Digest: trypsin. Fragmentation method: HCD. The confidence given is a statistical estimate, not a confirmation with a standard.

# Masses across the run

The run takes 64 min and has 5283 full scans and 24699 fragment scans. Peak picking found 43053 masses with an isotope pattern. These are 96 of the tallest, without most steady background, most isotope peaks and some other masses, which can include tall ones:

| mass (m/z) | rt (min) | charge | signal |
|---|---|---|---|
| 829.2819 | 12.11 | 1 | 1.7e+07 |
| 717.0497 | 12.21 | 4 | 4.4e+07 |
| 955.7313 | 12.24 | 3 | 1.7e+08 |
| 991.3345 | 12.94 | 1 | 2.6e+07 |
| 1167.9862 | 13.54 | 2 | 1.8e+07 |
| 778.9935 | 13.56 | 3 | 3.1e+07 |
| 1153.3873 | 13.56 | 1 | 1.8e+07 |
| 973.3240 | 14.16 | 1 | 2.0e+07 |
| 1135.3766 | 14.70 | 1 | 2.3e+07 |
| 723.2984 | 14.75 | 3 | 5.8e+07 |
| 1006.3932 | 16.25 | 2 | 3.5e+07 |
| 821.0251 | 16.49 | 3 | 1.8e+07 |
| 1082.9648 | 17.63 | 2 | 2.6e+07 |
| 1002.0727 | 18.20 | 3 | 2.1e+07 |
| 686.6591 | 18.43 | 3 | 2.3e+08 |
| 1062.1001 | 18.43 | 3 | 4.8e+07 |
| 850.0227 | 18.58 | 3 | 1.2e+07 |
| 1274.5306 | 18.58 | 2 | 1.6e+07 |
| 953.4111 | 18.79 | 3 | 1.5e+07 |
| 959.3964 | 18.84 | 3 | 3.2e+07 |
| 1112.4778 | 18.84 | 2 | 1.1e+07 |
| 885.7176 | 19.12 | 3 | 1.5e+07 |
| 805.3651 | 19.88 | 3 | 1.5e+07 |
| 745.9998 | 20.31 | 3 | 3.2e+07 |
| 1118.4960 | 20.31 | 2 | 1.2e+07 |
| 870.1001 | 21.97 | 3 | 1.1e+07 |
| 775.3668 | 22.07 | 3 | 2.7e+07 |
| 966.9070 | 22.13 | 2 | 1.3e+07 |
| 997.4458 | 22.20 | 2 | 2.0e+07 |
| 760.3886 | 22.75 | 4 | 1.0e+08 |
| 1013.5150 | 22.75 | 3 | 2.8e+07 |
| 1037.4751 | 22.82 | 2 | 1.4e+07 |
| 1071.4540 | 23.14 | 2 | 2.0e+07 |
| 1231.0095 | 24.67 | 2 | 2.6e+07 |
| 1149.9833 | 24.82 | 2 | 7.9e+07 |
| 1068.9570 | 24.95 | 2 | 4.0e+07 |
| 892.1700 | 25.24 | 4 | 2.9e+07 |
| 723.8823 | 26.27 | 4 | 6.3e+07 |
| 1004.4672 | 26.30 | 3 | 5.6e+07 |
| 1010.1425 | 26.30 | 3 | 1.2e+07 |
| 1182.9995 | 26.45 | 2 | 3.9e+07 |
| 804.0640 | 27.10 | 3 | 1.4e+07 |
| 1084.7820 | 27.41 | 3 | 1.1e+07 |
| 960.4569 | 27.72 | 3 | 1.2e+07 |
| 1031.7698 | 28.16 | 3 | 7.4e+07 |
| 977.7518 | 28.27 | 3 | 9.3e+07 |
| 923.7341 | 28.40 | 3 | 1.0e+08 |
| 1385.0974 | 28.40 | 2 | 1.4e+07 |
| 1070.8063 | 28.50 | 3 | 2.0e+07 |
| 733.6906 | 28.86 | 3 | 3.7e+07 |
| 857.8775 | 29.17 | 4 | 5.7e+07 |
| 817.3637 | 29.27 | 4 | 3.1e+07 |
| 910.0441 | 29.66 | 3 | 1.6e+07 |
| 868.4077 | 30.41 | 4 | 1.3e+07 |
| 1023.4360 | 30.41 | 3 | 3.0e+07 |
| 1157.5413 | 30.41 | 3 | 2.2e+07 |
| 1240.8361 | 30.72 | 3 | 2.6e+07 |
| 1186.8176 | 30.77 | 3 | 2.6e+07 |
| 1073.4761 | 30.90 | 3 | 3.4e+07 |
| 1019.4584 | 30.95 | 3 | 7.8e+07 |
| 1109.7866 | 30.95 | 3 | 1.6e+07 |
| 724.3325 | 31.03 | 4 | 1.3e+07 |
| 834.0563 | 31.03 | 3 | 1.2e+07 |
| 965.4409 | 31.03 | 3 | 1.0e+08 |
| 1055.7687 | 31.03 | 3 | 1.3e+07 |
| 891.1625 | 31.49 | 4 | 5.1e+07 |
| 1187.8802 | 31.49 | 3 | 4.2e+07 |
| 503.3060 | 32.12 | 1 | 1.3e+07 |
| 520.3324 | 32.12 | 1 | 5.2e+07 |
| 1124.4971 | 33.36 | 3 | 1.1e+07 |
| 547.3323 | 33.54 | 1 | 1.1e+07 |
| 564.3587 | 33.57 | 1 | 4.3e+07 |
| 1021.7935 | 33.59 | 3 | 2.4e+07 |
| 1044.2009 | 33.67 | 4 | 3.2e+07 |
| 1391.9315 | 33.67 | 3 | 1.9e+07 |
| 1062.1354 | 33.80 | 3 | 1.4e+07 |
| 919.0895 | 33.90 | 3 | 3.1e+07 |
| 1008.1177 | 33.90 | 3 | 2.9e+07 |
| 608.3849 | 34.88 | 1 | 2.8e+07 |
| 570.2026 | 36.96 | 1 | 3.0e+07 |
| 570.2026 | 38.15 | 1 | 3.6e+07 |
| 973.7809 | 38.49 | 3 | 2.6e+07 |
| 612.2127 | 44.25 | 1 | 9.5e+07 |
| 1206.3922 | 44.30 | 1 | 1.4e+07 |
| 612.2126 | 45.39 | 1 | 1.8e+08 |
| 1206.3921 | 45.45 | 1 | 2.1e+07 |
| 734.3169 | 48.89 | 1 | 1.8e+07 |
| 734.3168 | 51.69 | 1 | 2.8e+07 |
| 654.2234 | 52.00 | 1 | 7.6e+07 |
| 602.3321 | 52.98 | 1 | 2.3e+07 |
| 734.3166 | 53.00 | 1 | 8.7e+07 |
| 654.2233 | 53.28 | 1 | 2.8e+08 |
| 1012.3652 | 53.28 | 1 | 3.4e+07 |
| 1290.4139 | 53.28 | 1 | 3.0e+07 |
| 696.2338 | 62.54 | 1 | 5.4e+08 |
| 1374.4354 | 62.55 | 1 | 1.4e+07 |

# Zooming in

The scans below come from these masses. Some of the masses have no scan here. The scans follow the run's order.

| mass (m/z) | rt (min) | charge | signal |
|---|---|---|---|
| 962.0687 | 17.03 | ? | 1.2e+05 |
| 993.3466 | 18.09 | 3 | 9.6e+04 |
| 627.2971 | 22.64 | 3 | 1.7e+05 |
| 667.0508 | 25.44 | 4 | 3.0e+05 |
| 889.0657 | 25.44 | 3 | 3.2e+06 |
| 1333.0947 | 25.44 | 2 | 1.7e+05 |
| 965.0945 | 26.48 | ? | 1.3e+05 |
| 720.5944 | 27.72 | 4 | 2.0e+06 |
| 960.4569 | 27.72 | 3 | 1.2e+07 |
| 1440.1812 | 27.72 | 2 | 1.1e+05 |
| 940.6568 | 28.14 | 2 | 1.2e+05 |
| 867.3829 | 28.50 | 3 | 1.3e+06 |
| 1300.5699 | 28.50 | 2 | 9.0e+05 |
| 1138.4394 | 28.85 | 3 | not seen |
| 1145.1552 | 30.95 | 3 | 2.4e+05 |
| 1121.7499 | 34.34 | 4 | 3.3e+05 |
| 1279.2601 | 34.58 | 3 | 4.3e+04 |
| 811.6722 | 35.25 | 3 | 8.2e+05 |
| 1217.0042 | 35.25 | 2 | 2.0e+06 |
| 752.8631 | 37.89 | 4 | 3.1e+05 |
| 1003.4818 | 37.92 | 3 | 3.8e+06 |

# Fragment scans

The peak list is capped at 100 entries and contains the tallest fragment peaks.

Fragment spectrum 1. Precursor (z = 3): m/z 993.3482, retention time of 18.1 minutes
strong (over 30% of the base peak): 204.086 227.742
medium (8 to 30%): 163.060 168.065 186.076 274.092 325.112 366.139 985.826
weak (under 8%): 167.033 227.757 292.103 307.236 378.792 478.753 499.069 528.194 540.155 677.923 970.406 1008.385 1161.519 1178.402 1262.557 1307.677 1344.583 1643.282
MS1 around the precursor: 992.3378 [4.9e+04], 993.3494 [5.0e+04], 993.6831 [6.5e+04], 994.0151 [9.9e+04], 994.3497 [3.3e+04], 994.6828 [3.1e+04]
Candidate: LQSSGC[+57.0215]C[+57.0215]SQPSGGSSC[+57.0215]C[+57.0215]GGDSGQHSGGC[+57.0215]C[+57.0215]
Certainty: low
Ions assigned:
mz,ion
540.155,y5
985.826,y20^2+
1008.385,b9
1178.402,y12

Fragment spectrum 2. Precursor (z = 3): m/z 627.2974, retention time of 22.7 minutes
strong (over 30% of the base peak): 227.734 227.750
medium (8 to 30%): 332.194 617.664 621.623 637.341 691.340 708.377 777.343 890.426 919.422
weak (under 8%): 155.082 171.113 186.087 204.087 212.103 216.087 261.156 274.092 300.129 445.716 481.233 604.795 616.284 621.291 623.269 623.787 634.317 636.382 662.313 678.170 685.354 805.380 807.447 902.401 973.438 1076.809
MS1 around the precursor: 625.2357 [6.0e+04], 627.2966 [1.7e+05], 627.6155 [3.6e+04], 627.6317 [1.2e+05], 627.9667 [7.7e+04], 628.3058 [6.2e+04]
Candidate: KQEEFDIANNGSSQANK
Certainty: very high
Ions assigned:
mz,ion
261.156,y2
300.129,int(ANN)
332.194,y3
445.716,b7^2+
481.233,b8^2+
621.291,precursor-H2O^3+
621.623,precursor-NH3^3+
623.787,b11^2+
634.317,y6
662.313,b5
691.340,y7
777.343,b6
805.380,y8
890.426,b7
902.401,y9-NH3
919.422,y9
973.438,y10-NH3

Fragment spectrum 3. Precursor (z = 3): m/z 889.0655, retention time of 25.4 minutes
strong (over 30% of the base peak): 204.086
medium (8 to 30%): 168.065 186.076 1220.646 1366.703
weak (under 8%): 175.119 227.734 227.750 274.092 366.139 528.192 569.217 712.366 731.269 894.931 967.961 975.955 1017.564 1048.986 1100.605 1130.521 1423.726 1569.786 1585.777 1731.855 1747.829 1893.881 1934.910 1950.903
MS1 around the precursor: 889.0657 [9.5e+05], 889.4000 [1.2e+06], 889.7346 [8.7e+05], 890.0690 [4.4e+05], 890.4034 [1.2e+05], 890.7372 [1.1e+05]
Candidate: no reliable match

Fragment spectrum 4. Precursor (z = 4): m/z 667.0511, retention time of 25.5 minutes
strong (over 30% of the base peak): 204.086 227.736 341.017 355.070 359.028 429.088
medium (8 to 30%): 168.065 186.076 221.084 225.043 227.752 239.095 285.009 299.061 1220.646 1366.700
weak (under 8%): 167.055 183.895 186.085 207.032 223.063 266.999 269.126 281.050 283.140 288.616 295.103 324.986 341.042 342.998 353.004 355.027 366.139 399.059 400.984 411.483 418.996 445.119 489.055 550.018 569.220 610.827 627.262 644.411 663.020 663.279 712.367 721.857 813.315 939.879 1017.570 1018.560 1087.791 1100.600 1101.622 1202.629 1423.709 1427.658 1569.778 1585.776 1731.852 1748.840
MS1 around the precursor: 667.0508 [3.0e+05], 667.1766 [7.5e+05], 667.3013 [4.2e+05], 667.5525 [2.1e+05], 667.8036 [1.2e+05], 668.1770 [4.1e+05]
Candidate: AN[+1647.6132]STGILSVR
Certainty: high
Ions assigned:
mz,ion
168.065,HexNAc-2H2O
186.076,HexNAc-H2O
186.085,b2
204.086,HexNAc
366.139,HexHexNAc
610.827,Y1^2+
644.411,y6
712.367,Y2^2+
1017.570,Y0
1220.646,Y1
1366.700,Y1+Fuc
1423.709,Y2
1569.778,Y2+Fuc
1585.776,Y3

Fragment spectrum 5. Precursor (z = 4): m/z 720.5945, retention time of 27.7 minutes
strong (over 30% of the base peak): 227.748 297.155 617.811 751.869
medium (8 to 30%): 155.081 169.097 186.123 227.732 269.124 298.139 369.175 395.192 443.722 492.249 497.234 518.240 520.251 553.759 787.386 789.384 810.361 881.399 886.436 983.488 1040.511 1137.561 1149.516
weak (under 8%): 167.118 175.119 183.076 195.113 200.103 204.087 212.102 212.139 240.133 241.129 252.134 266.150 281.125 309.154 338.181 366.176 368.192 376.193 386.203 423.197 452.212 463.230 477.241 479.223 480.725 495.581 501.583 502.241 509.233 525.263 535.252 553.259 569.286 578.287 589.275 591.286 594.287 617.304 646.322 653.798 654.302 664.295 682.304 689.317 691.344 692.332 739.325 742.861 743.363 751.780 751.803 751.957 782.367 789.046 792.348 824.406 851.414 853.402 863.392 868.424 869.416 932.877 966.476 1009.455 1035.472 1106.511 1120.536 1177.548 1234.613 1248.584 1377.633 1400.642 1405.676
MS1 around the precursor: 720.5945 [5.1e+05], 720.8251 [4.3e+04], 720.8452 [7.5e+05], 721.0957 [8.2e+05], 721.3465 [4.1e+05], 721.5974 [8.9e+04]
Candidate: [+42.0106]-SAPAQPPAEGTEGAAPGGGPPGPPPNTTSNR
Certainty: very high
Ions assigned:
mz,ion
155.081,int(PG)
167.118,int(PP-CO)
169.097,int(AP)
175.119,y1
183.076,b2-H2O
195.113,int(PP)
200.103,int(AQ)
212.102,int(PN)
240.133,int(APA)
252.134,int(GPP)
266.150,int(PPA)
269.124,int(PGGG)
297.155,int(PAQ)
298.139,b3
309.154,int(PPN)
366.176,int(PGGGP)
368.192,int(APAQ)
369.175,b4
376.193,y3
395.192,y7^2+
443.722,y8^2+
452.212,int(PPAEG)
463.230,int(PGGGPP)
477.241,y4
479.223,b5-H2O
492.249,y9^2+
497.234,b5
553.259,int(PPAEGT)
569.286,y11^2+
578.287,y5
594.287,b6
617.811,y12^2+
646.322,y13^2+
691.344,b7
692.332,y6
742.861,y16-H2O^2+
743.363,y16-NH3^2+
751.869,y16^2+
787.386,y17^2+
789.384,y7
851.414,y19^2+
868.424,y8-H2O
869.416,y8-NH3
886.436,y8
983.488,y9
1040.511,y10
1120.536,y11-NH3
1137.561,y11
1234.613,y12
1377.633,b15
1405.676,y15

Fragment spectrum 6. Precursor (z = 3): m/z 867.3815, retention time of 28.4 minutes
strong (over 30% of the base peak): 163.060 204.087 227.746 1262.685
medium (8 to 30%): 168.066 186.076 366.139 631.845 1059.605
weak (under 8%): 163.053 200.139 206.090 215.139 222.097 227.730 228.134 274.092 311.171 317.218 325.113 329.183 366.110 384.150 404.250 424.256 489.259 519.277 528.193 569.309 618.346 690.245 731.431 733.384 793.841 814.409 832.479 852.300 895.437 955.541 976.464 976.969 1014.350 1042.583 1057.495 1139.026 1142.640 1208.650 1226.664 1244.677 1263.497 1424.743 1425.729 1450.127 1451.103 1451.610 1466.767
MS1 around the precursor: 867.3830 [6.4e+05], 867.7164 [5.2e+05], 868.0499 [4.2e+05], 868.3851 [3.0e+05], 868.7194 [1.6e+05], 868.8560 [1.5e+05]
Candidate: N[+1540.5285]LTIVDSGLK
Certainty: high
Ions assigned:
mz,ion
168.066,HexNAc-2H2O
186.076,HexNAc-H2O
200.139,a2
204.087,HexNAc
215.139,int(LT)
228.134,b2
311.171,b3-H2O
317.218,y3
329.183,b3
366.139,HexHexNAc
404.250,y4
424.256,b4-H2O
489.259,Y2^3+
519.277,y5
528.193,Hex2HexNAc
618.346,y6
631.845,Y1^2+
731.431,y7
733.384,Y2^2+
814.409,Y3^2+
832.479,y8
895.437,Y4^2+
976.464,Y5^2+
976.969,Y5^2+ iso1
1059.605,Y0
1262.685,Y1

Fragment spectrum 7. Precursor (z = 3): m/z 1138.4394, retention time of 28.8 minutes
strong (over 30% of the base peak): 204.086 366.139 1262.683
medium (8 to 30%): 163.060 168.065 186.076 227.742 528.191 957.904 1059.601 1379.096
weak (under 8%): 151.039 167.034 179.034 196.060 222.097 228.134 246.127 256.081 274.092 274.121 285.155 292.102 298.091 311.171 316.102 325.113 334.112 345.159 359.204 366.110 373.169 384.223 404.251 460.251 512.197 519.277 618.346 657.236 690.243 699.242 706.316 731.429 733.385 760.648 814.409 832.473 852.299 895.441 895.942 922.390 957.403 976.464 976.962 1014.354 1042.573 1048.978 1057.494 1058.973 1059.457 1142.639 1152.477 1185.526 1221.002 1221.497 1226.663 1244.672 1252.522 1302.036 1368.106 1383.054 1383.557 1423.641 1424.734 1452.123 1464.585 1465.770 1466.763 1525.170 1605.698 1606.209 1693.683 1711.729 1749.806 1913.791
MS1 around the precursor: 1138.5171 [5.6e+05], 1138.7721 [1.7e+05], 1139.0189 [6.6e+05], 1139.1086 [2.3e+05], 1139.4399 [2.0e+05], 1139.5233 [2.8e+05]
Candidate: C[+57.0215]LANGSWTDMDTPSR with an N-glycan of about 1703 Da, composition not settled
Certainty: high
Ions assigned:
mz,ion
168.065,HexNAc-2H2O
186.076,HexNAc-H2O
204.086,HexNAc
246.127,a2
274.121,b2
345.159,b3
359.204,y3
366.139,HexHexNAc
460.251,y4
528.191,Hex2HexNAc
706.316,y6
922.390,y8
957.403,Y1^2+
957.904,Y1^2+ iso1
1221.002,Y4^2+
1221.497,Y4^2+ iso1
1252.522,y11
1913.791,Y1

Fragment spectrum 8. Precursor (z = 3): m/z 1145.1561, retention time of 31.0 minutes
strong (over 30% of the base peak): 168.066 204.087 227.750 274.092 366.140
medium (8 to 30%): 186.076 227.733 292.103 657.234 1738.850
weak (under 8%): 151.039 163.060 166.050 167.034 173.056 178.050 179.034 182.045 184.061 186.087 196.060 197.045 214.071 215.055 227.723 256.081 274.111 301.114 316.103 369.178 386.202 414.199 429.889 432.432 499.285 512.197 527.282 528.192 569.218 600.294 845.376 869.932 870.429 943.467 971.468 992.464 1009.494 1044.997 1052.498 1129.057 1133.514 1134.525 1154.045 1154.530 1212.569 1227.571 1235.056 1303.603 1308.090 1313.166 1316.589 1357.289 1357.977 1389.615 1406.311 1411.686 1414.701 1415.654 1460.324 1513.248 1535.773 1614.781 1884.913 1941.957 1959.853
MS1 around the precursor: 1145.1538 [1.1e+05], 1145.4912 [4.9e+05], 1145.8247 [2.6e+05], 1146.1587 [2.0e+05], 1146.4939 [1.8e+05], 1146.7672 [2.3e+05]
Candidate: DGQLLPSSN[+1897.6821]YSNIK
Certainty: high
Ions assigned:
mz,ion
168.066,HexNAc-2H2O
173.056,b2
186.076,HexNAc-H2O
186.087,int(GQ)
204.087,HexNAc
274.092,NeuAc-H2O
292.103,NeuAc
301.114,b3
366.140,HexHexNAc
386.202,a4
414.199,b4
499.285,a5
512.197,HexHexNAcFuc
527.282,b5
528.192,Hex2HexNAc
657.234,HexHexNAcNeuAc
869.932,Y1^2+
870.429,Y1^2+ iso1
971.468,Y2^2+
992.464,y9-NH3
1009.494,y9
1052.498,Y3^2+
1133.514,Y4^2+
1535.773,Y0
1738.850,Y1
1884.913,Y1+Fuc

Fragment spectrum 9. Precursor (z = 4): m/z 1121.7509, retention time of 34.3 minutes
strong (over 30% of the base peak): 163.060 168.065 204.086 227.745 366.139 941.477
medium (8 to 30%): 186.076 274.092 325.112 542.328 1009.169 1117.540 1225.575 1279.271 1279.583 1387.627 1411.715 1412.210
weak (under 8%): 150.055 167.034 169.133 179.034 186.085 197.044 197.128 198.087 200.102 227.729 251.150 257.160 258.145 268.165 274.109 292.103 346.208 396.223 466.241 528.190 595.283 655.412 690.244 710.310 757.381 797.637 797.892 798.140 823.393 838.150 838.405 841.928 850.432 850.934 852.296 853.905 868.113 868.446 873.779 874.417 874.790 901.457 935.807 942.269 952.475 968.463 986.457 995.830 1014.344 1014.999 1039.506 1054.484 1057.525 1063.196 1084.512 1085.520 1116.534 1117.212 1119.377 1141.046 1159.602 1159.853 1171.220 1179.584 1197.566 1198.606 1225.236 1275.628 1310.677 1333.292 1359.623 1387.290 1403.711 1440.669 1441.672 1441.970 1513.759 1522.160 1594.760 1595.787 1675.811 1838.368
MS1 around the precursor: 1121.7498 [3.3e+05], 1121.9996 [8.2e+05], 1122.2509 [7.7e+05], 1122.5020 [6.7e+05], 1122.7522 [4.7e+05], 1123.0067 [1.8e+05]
Candidate: GSALHEDIYVLHDNGTLEIPVAQK, glycosylated (about 1865 Da of glycan, composition uncertain)
Certainty: high
Ions assigned:
mz,ion
168.065,HexNAc-2H2O
169.133,int(PV-CO)
186.076,HexNAc-H2O
197.128,int(PV)
198.087,b3-H2O
200.102,int(AQ)
204.086,HexNAc
251.150,int(LH)
257.160,y2-H2O
258.145,y2-NH3
268.165,int(PVA)
346.208,y3
366.139,HexHexNAc
396.223,int(PVAQ)
466.241,b5
528.190,Hex2HexNAc
542.328,y5
595.283,b6
655.412,y6
710.310,b7
797.637,Y3^4+
797.892,Y3^4+ iso1
798.140,Y3^4+ iso2
823.393,b8
838.150,Y4^4+
838.405,Y4^4+ iso1
873.779,Y0^3+
941.477,Y1^3+
986.457,b9
1009.169,Y2^3+
1039.506,b19^2+
1057.525,a10
1063.196,Y3^3+
1085.520,b10
1117.212,Y4^3+
1117.540,Y4^3+ iso1
1171.220,Y5^3+
1198.606,b11
1411.715,Y1^2+
1412.210,Y1^2+ iso1

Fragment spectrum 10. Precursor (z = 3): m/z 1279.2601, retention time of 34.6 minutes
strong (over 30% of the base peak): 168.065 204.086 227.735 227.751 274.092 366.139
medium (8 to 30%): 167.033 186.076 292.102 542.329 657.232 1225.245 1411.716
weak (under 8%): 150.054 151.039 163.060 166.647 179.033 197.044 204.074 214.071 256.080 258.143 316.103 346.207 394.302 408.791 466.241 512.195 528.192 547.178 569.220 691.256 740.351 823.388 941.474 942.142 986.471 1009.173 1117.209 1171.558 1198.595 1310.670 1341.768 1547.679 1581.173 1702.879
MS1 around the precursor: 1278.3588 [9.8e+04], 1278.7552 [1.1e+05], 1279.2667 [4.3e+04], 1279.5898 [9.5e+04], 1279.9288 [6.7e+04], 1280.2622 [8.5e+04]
Candidate: GSALHEDIYVLHDNGTLEIPVAQK with an N-glycan of about 1216 Da, composition not settled
Certainty: high
Ions assigned:
mz,ion
168.065,HexNAc-2H2O
186.076,HexNAc-H2O
204.086,HexNAc
258.143,y2-NH3
346.207,y3
366.139,HexHexNAc
466.241,b5
528.192,Hex2HexNAc
542.329,y5
823.388,b8
941.474,Y1^3+
986.471,b9
1009.173,Y2^3+
1117.209,Y4^3+
1198.595,b11
1411.716,Y1^2+

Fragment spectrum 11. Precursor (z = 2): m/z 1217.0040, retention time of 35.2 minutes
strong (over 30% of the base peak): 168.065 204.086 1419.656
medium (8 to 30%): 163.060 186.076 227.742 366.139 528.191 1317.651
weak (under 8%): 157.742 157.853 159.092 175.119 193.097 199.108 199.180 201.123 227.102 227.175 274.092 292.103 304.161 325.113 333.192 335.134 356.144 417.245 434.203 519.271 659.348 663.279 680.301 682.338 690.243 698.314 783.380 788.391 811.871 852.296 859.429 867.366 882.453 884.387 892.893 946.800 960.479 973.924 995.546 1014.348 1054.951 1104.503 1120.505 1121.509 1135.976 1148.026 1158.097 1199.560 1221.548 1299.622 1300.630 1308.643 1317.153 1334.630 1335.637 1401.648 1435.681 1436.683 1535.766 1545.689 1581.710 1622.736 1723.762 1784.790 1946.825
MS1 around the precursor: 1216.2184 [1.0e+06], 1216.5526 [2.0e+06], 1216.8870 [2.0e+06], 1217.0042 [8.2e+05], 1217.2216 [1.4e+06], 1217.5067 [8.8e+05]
Candidate: GYNVTYWWK plus an N-glycan near 1216 Da; its composition is open
Certainty: high
Ions assigned:
mz,ion
159.092,W immonium
168.065,HexNAc-2H2O
186.076,HexNAc-H2O
193.097,a2
201.123,int(VT)
204.086,HexNAc
333.192,y2
335.134,b3
366.139,HexHexNAc
434.203,b4
519.271,y3
528.191,Hex2HexNAc
680.301,b6-H2O
682.338,y4
698.314,b6
783.380,y5
811.871,Y2^2+
867.366,b7-NH3
882.453,y6
884.387,b7
892.893,Y3^2+
973.924,Y4^2+
1054.951,Y5^2+
1419.656,Y1
1622.736,Y2
1784.790,Y3
1946.825,Y4

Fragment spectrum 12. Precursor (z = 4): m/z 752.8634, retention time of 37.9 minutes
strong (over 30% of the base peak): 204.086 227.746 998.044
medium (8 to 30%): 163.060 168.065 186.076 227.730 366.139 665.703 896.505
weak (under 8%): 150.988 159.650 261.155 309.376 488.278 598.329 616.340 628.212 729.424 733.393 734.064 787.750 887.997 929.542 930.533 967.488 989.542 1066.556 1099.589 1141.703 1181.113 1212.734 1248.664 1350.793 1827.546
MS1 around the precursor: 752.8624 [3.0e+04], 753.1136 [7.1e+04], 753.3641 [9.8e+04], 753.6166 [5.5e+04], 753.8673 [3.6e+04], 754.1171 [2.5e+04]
Candidate: IN[+1216.4229]NTHALVSLLQNLNK
Certainty: high
Ions assigned:
mz,ion
168.065,HexNAc-2H2O
186.076,HexNAc-H2O
204.086,HexNAc
261.155,y2
366.139,HexHexNAc
488.278,y4
616.340,y5
665.703,Y1^3+
729.424,y6
733.393,Y2^3+
896.505,Y0^2+
929.542,y8
998.044,Y1^2+
1099.589,Y2^2+
1141.703,y10
1212.734,y11

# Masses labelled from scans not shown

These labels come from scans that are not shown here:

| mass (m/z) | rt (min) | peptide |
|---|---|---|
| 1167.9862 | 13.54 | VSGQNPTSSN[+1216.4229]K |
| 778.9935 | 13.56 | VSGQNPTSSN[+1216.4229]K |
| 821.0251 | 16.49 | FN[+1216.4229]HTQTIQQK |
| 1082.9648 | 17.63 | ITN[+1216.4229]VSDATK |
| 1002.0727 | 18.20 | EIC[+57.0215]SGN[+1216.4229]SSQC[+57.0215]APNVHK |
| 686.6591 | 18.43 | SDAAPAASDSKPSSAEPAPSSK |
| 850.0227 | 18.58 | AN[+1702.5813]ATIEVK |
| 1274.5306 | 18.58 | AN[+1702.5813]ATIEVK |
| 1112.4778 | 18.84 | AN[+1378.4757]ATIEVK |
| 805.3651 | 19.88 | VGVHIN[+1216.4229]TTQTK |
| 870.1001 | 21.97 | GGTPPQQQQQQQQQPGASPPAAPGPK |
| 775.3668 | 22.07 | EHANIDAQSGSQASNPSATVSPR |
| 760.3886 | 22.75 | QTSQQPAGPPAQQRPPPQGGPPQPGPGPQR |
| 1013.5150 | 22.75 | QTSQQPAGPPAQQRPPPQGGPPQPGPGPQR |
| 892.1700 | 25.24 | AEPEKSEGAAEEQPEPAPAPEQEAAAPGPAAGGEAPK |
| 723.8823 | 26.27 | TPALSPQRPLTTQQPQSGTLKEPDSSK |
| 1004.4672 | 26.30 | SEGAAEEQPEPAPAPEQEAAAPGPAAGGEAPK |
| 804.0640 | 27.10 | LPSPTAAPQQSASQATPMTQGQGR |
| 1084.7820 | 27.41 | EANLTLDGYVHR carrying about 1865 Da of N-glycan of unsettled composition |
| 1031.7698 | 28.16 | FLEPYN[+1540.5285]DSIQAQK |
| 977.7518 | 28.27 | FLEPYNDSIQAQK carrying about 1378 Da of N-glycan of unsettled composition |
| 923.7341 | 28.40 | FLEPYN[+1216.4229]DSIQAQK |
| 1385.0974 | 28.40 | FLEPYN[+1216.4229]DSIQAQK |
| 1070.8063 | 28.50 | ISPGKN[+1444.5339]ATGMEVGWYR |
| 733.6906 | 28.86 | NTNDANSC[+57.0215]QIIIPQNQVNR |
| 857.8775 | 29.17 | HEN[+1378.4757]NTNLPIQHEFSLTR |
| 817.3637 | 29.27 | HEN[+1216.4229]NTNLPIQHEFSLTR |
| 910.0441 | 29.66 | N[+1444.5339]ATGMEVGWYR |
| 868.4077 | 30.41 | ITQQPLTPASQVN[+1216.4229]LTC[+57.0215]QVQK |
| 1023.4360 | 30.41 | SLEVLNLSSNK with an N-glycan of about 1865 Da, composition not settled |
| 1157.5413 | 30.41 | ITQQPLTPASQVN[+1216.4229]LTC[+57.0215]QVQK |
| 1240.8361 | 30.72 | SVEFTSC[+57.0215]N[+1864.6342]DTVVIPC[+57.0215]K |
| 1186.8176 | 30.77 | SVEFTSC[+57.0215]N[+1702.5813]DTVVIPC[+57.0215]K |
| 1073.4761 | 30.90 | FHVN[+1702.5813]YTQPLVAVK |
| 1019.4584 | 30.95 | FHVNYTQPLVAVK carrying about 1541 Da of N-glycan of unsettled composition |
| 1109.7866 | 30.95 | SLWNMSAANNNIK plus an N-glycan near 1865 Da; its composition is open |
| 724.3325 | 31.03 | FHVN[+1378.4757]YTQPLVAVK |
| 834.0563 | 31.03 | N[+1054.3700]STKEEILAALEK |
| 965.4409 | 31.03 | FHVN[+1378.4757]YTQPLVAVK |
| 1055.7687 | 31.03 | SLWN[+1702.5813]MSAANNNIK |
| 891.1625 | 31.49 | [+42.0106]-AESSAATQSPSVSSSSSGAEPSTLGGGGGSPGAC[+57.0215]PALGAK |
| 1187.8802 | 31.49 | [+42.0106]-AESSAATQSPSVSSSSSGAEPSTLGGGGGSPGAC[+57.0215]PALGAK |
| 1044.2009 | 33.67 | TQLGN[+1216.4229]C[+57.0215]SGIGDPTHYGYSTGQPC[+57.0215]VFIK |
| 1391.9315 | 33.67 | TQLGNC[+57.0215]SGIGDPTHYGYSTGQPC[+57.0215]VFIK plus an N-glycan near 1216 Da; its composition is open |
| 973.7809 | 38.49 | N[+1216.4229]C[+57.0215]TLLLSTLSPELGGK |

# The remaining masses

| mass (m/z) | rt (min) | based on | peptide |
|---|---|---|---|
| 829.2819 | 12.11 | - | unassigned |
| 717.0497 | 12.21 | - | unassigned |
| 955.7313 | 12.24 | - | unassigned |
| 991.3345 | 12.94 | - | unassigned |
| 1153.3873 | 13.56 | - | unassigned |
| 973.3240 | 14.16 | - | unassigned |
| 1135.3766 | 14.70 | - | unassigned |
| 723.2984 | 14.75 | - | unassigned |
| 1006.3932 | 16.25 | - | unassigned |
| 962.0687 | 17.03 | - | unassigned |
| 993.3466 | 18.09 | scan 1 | LQSSGC[+57.0215]C[+57.0215]SQPSGGSSC[+57.0215]C[+57.0215]GGDSGQHSGGC[+57.0215]C[+57.0215] (uncertain) |
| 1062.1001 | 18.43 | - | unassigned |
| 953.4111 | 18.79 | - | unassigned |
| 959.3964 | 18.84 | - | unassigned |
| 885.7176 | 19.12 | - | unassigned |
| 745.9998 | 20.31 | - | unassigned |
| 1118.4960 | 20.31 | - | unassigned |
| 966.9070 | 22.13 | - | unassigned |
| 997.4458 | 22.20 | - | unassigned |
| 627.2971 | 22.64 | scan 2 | KQEEFDIANNGSSQANK |
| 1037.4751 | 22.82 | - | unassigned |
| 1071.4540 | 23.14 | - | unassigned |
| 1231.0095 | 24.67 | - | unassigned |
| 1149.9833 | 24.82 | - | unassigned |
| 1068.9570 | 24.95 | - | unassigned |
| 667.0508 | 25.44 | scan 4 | AN[+1647.6132]STGILSVR |
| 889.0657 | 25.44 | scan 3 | unassigned |
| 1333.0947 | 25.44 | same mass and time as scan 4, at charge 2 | AN[+1647.6132]STGILSVR |
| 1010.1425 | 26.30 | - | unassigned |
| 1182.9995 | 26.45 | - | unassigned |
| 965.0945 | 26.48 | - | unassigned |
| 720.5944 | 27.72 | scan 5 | [+42.0106]-SAPAQPPAEGTEGAAPGGGPPGPPPNTTSNR |
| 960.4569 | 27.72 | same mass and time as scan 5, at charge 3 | [+42.0106]-SAPAQPPAEGTEGAAPGGGPPGPPPNTTSNR |
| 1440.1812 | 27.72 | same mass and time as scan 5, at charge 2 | [+42.0106]-SAPAQPPAEGTEGAAPGGGPPGPPPNTTSNR |
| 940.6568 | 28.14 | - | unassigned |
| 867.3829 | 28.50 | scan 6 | N[+1540.5285]LTIVDSGLK |
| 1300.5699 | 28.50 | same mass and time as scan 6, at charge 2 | N[+1540.5285]LTIVDSGLK |
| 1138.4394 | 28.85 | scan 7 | C[+57.0215]LANGSWTDMDTPSR plus an N-glycan near 1703 Da; its composition is open |
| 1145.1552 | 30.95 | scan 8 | DGQLLPSSN[+1897.6821]YSNIK |
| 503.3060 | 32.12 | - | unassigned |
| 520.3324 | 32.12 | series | likely a PEG-type polymer or detergent, one of a series with steps of C2H4O |
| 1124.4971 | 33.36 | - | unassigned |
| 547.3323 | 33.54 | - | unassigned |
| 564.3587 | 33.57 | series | likely a PEG-type polymer or detergent, one of a series with steps of C2H4O |
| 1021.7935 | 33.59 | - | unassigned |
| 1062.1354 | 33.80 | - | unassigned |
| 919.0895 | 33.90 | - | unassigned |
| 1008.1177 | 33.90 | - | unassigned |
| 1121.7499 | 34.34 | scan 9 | GSALHEDIYVLHDNGTLEIPVAQK carrying about 1865 Da of N-glycan of unsettled composition |
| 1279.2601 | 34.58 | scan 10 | GSALHEDIYVLHDNGTLEIPVAQK carrying about 1216 Da of N-glycan of unsettled composition |
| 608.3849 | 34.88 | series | likely a PEG-type polymer or detergent, one of a series with steps of C2H4O |
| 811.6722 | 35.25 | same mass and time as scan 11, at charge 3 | GYNVTYWWK, glycosylated (about 1216 Da of glycan, composition uncertain) |
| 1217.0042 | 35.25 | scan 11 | GYNVTYWWK with an N-glycan of about 1216 Da, composition not settled |
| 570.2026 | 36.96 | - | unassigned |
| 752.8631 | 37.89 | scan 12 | IN[+1216.4229]NTHALVSLLQNLNK |
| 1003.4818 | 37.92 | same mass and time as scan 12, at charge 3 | IN[+1216.4229]NTHALVSLLQNLNK |
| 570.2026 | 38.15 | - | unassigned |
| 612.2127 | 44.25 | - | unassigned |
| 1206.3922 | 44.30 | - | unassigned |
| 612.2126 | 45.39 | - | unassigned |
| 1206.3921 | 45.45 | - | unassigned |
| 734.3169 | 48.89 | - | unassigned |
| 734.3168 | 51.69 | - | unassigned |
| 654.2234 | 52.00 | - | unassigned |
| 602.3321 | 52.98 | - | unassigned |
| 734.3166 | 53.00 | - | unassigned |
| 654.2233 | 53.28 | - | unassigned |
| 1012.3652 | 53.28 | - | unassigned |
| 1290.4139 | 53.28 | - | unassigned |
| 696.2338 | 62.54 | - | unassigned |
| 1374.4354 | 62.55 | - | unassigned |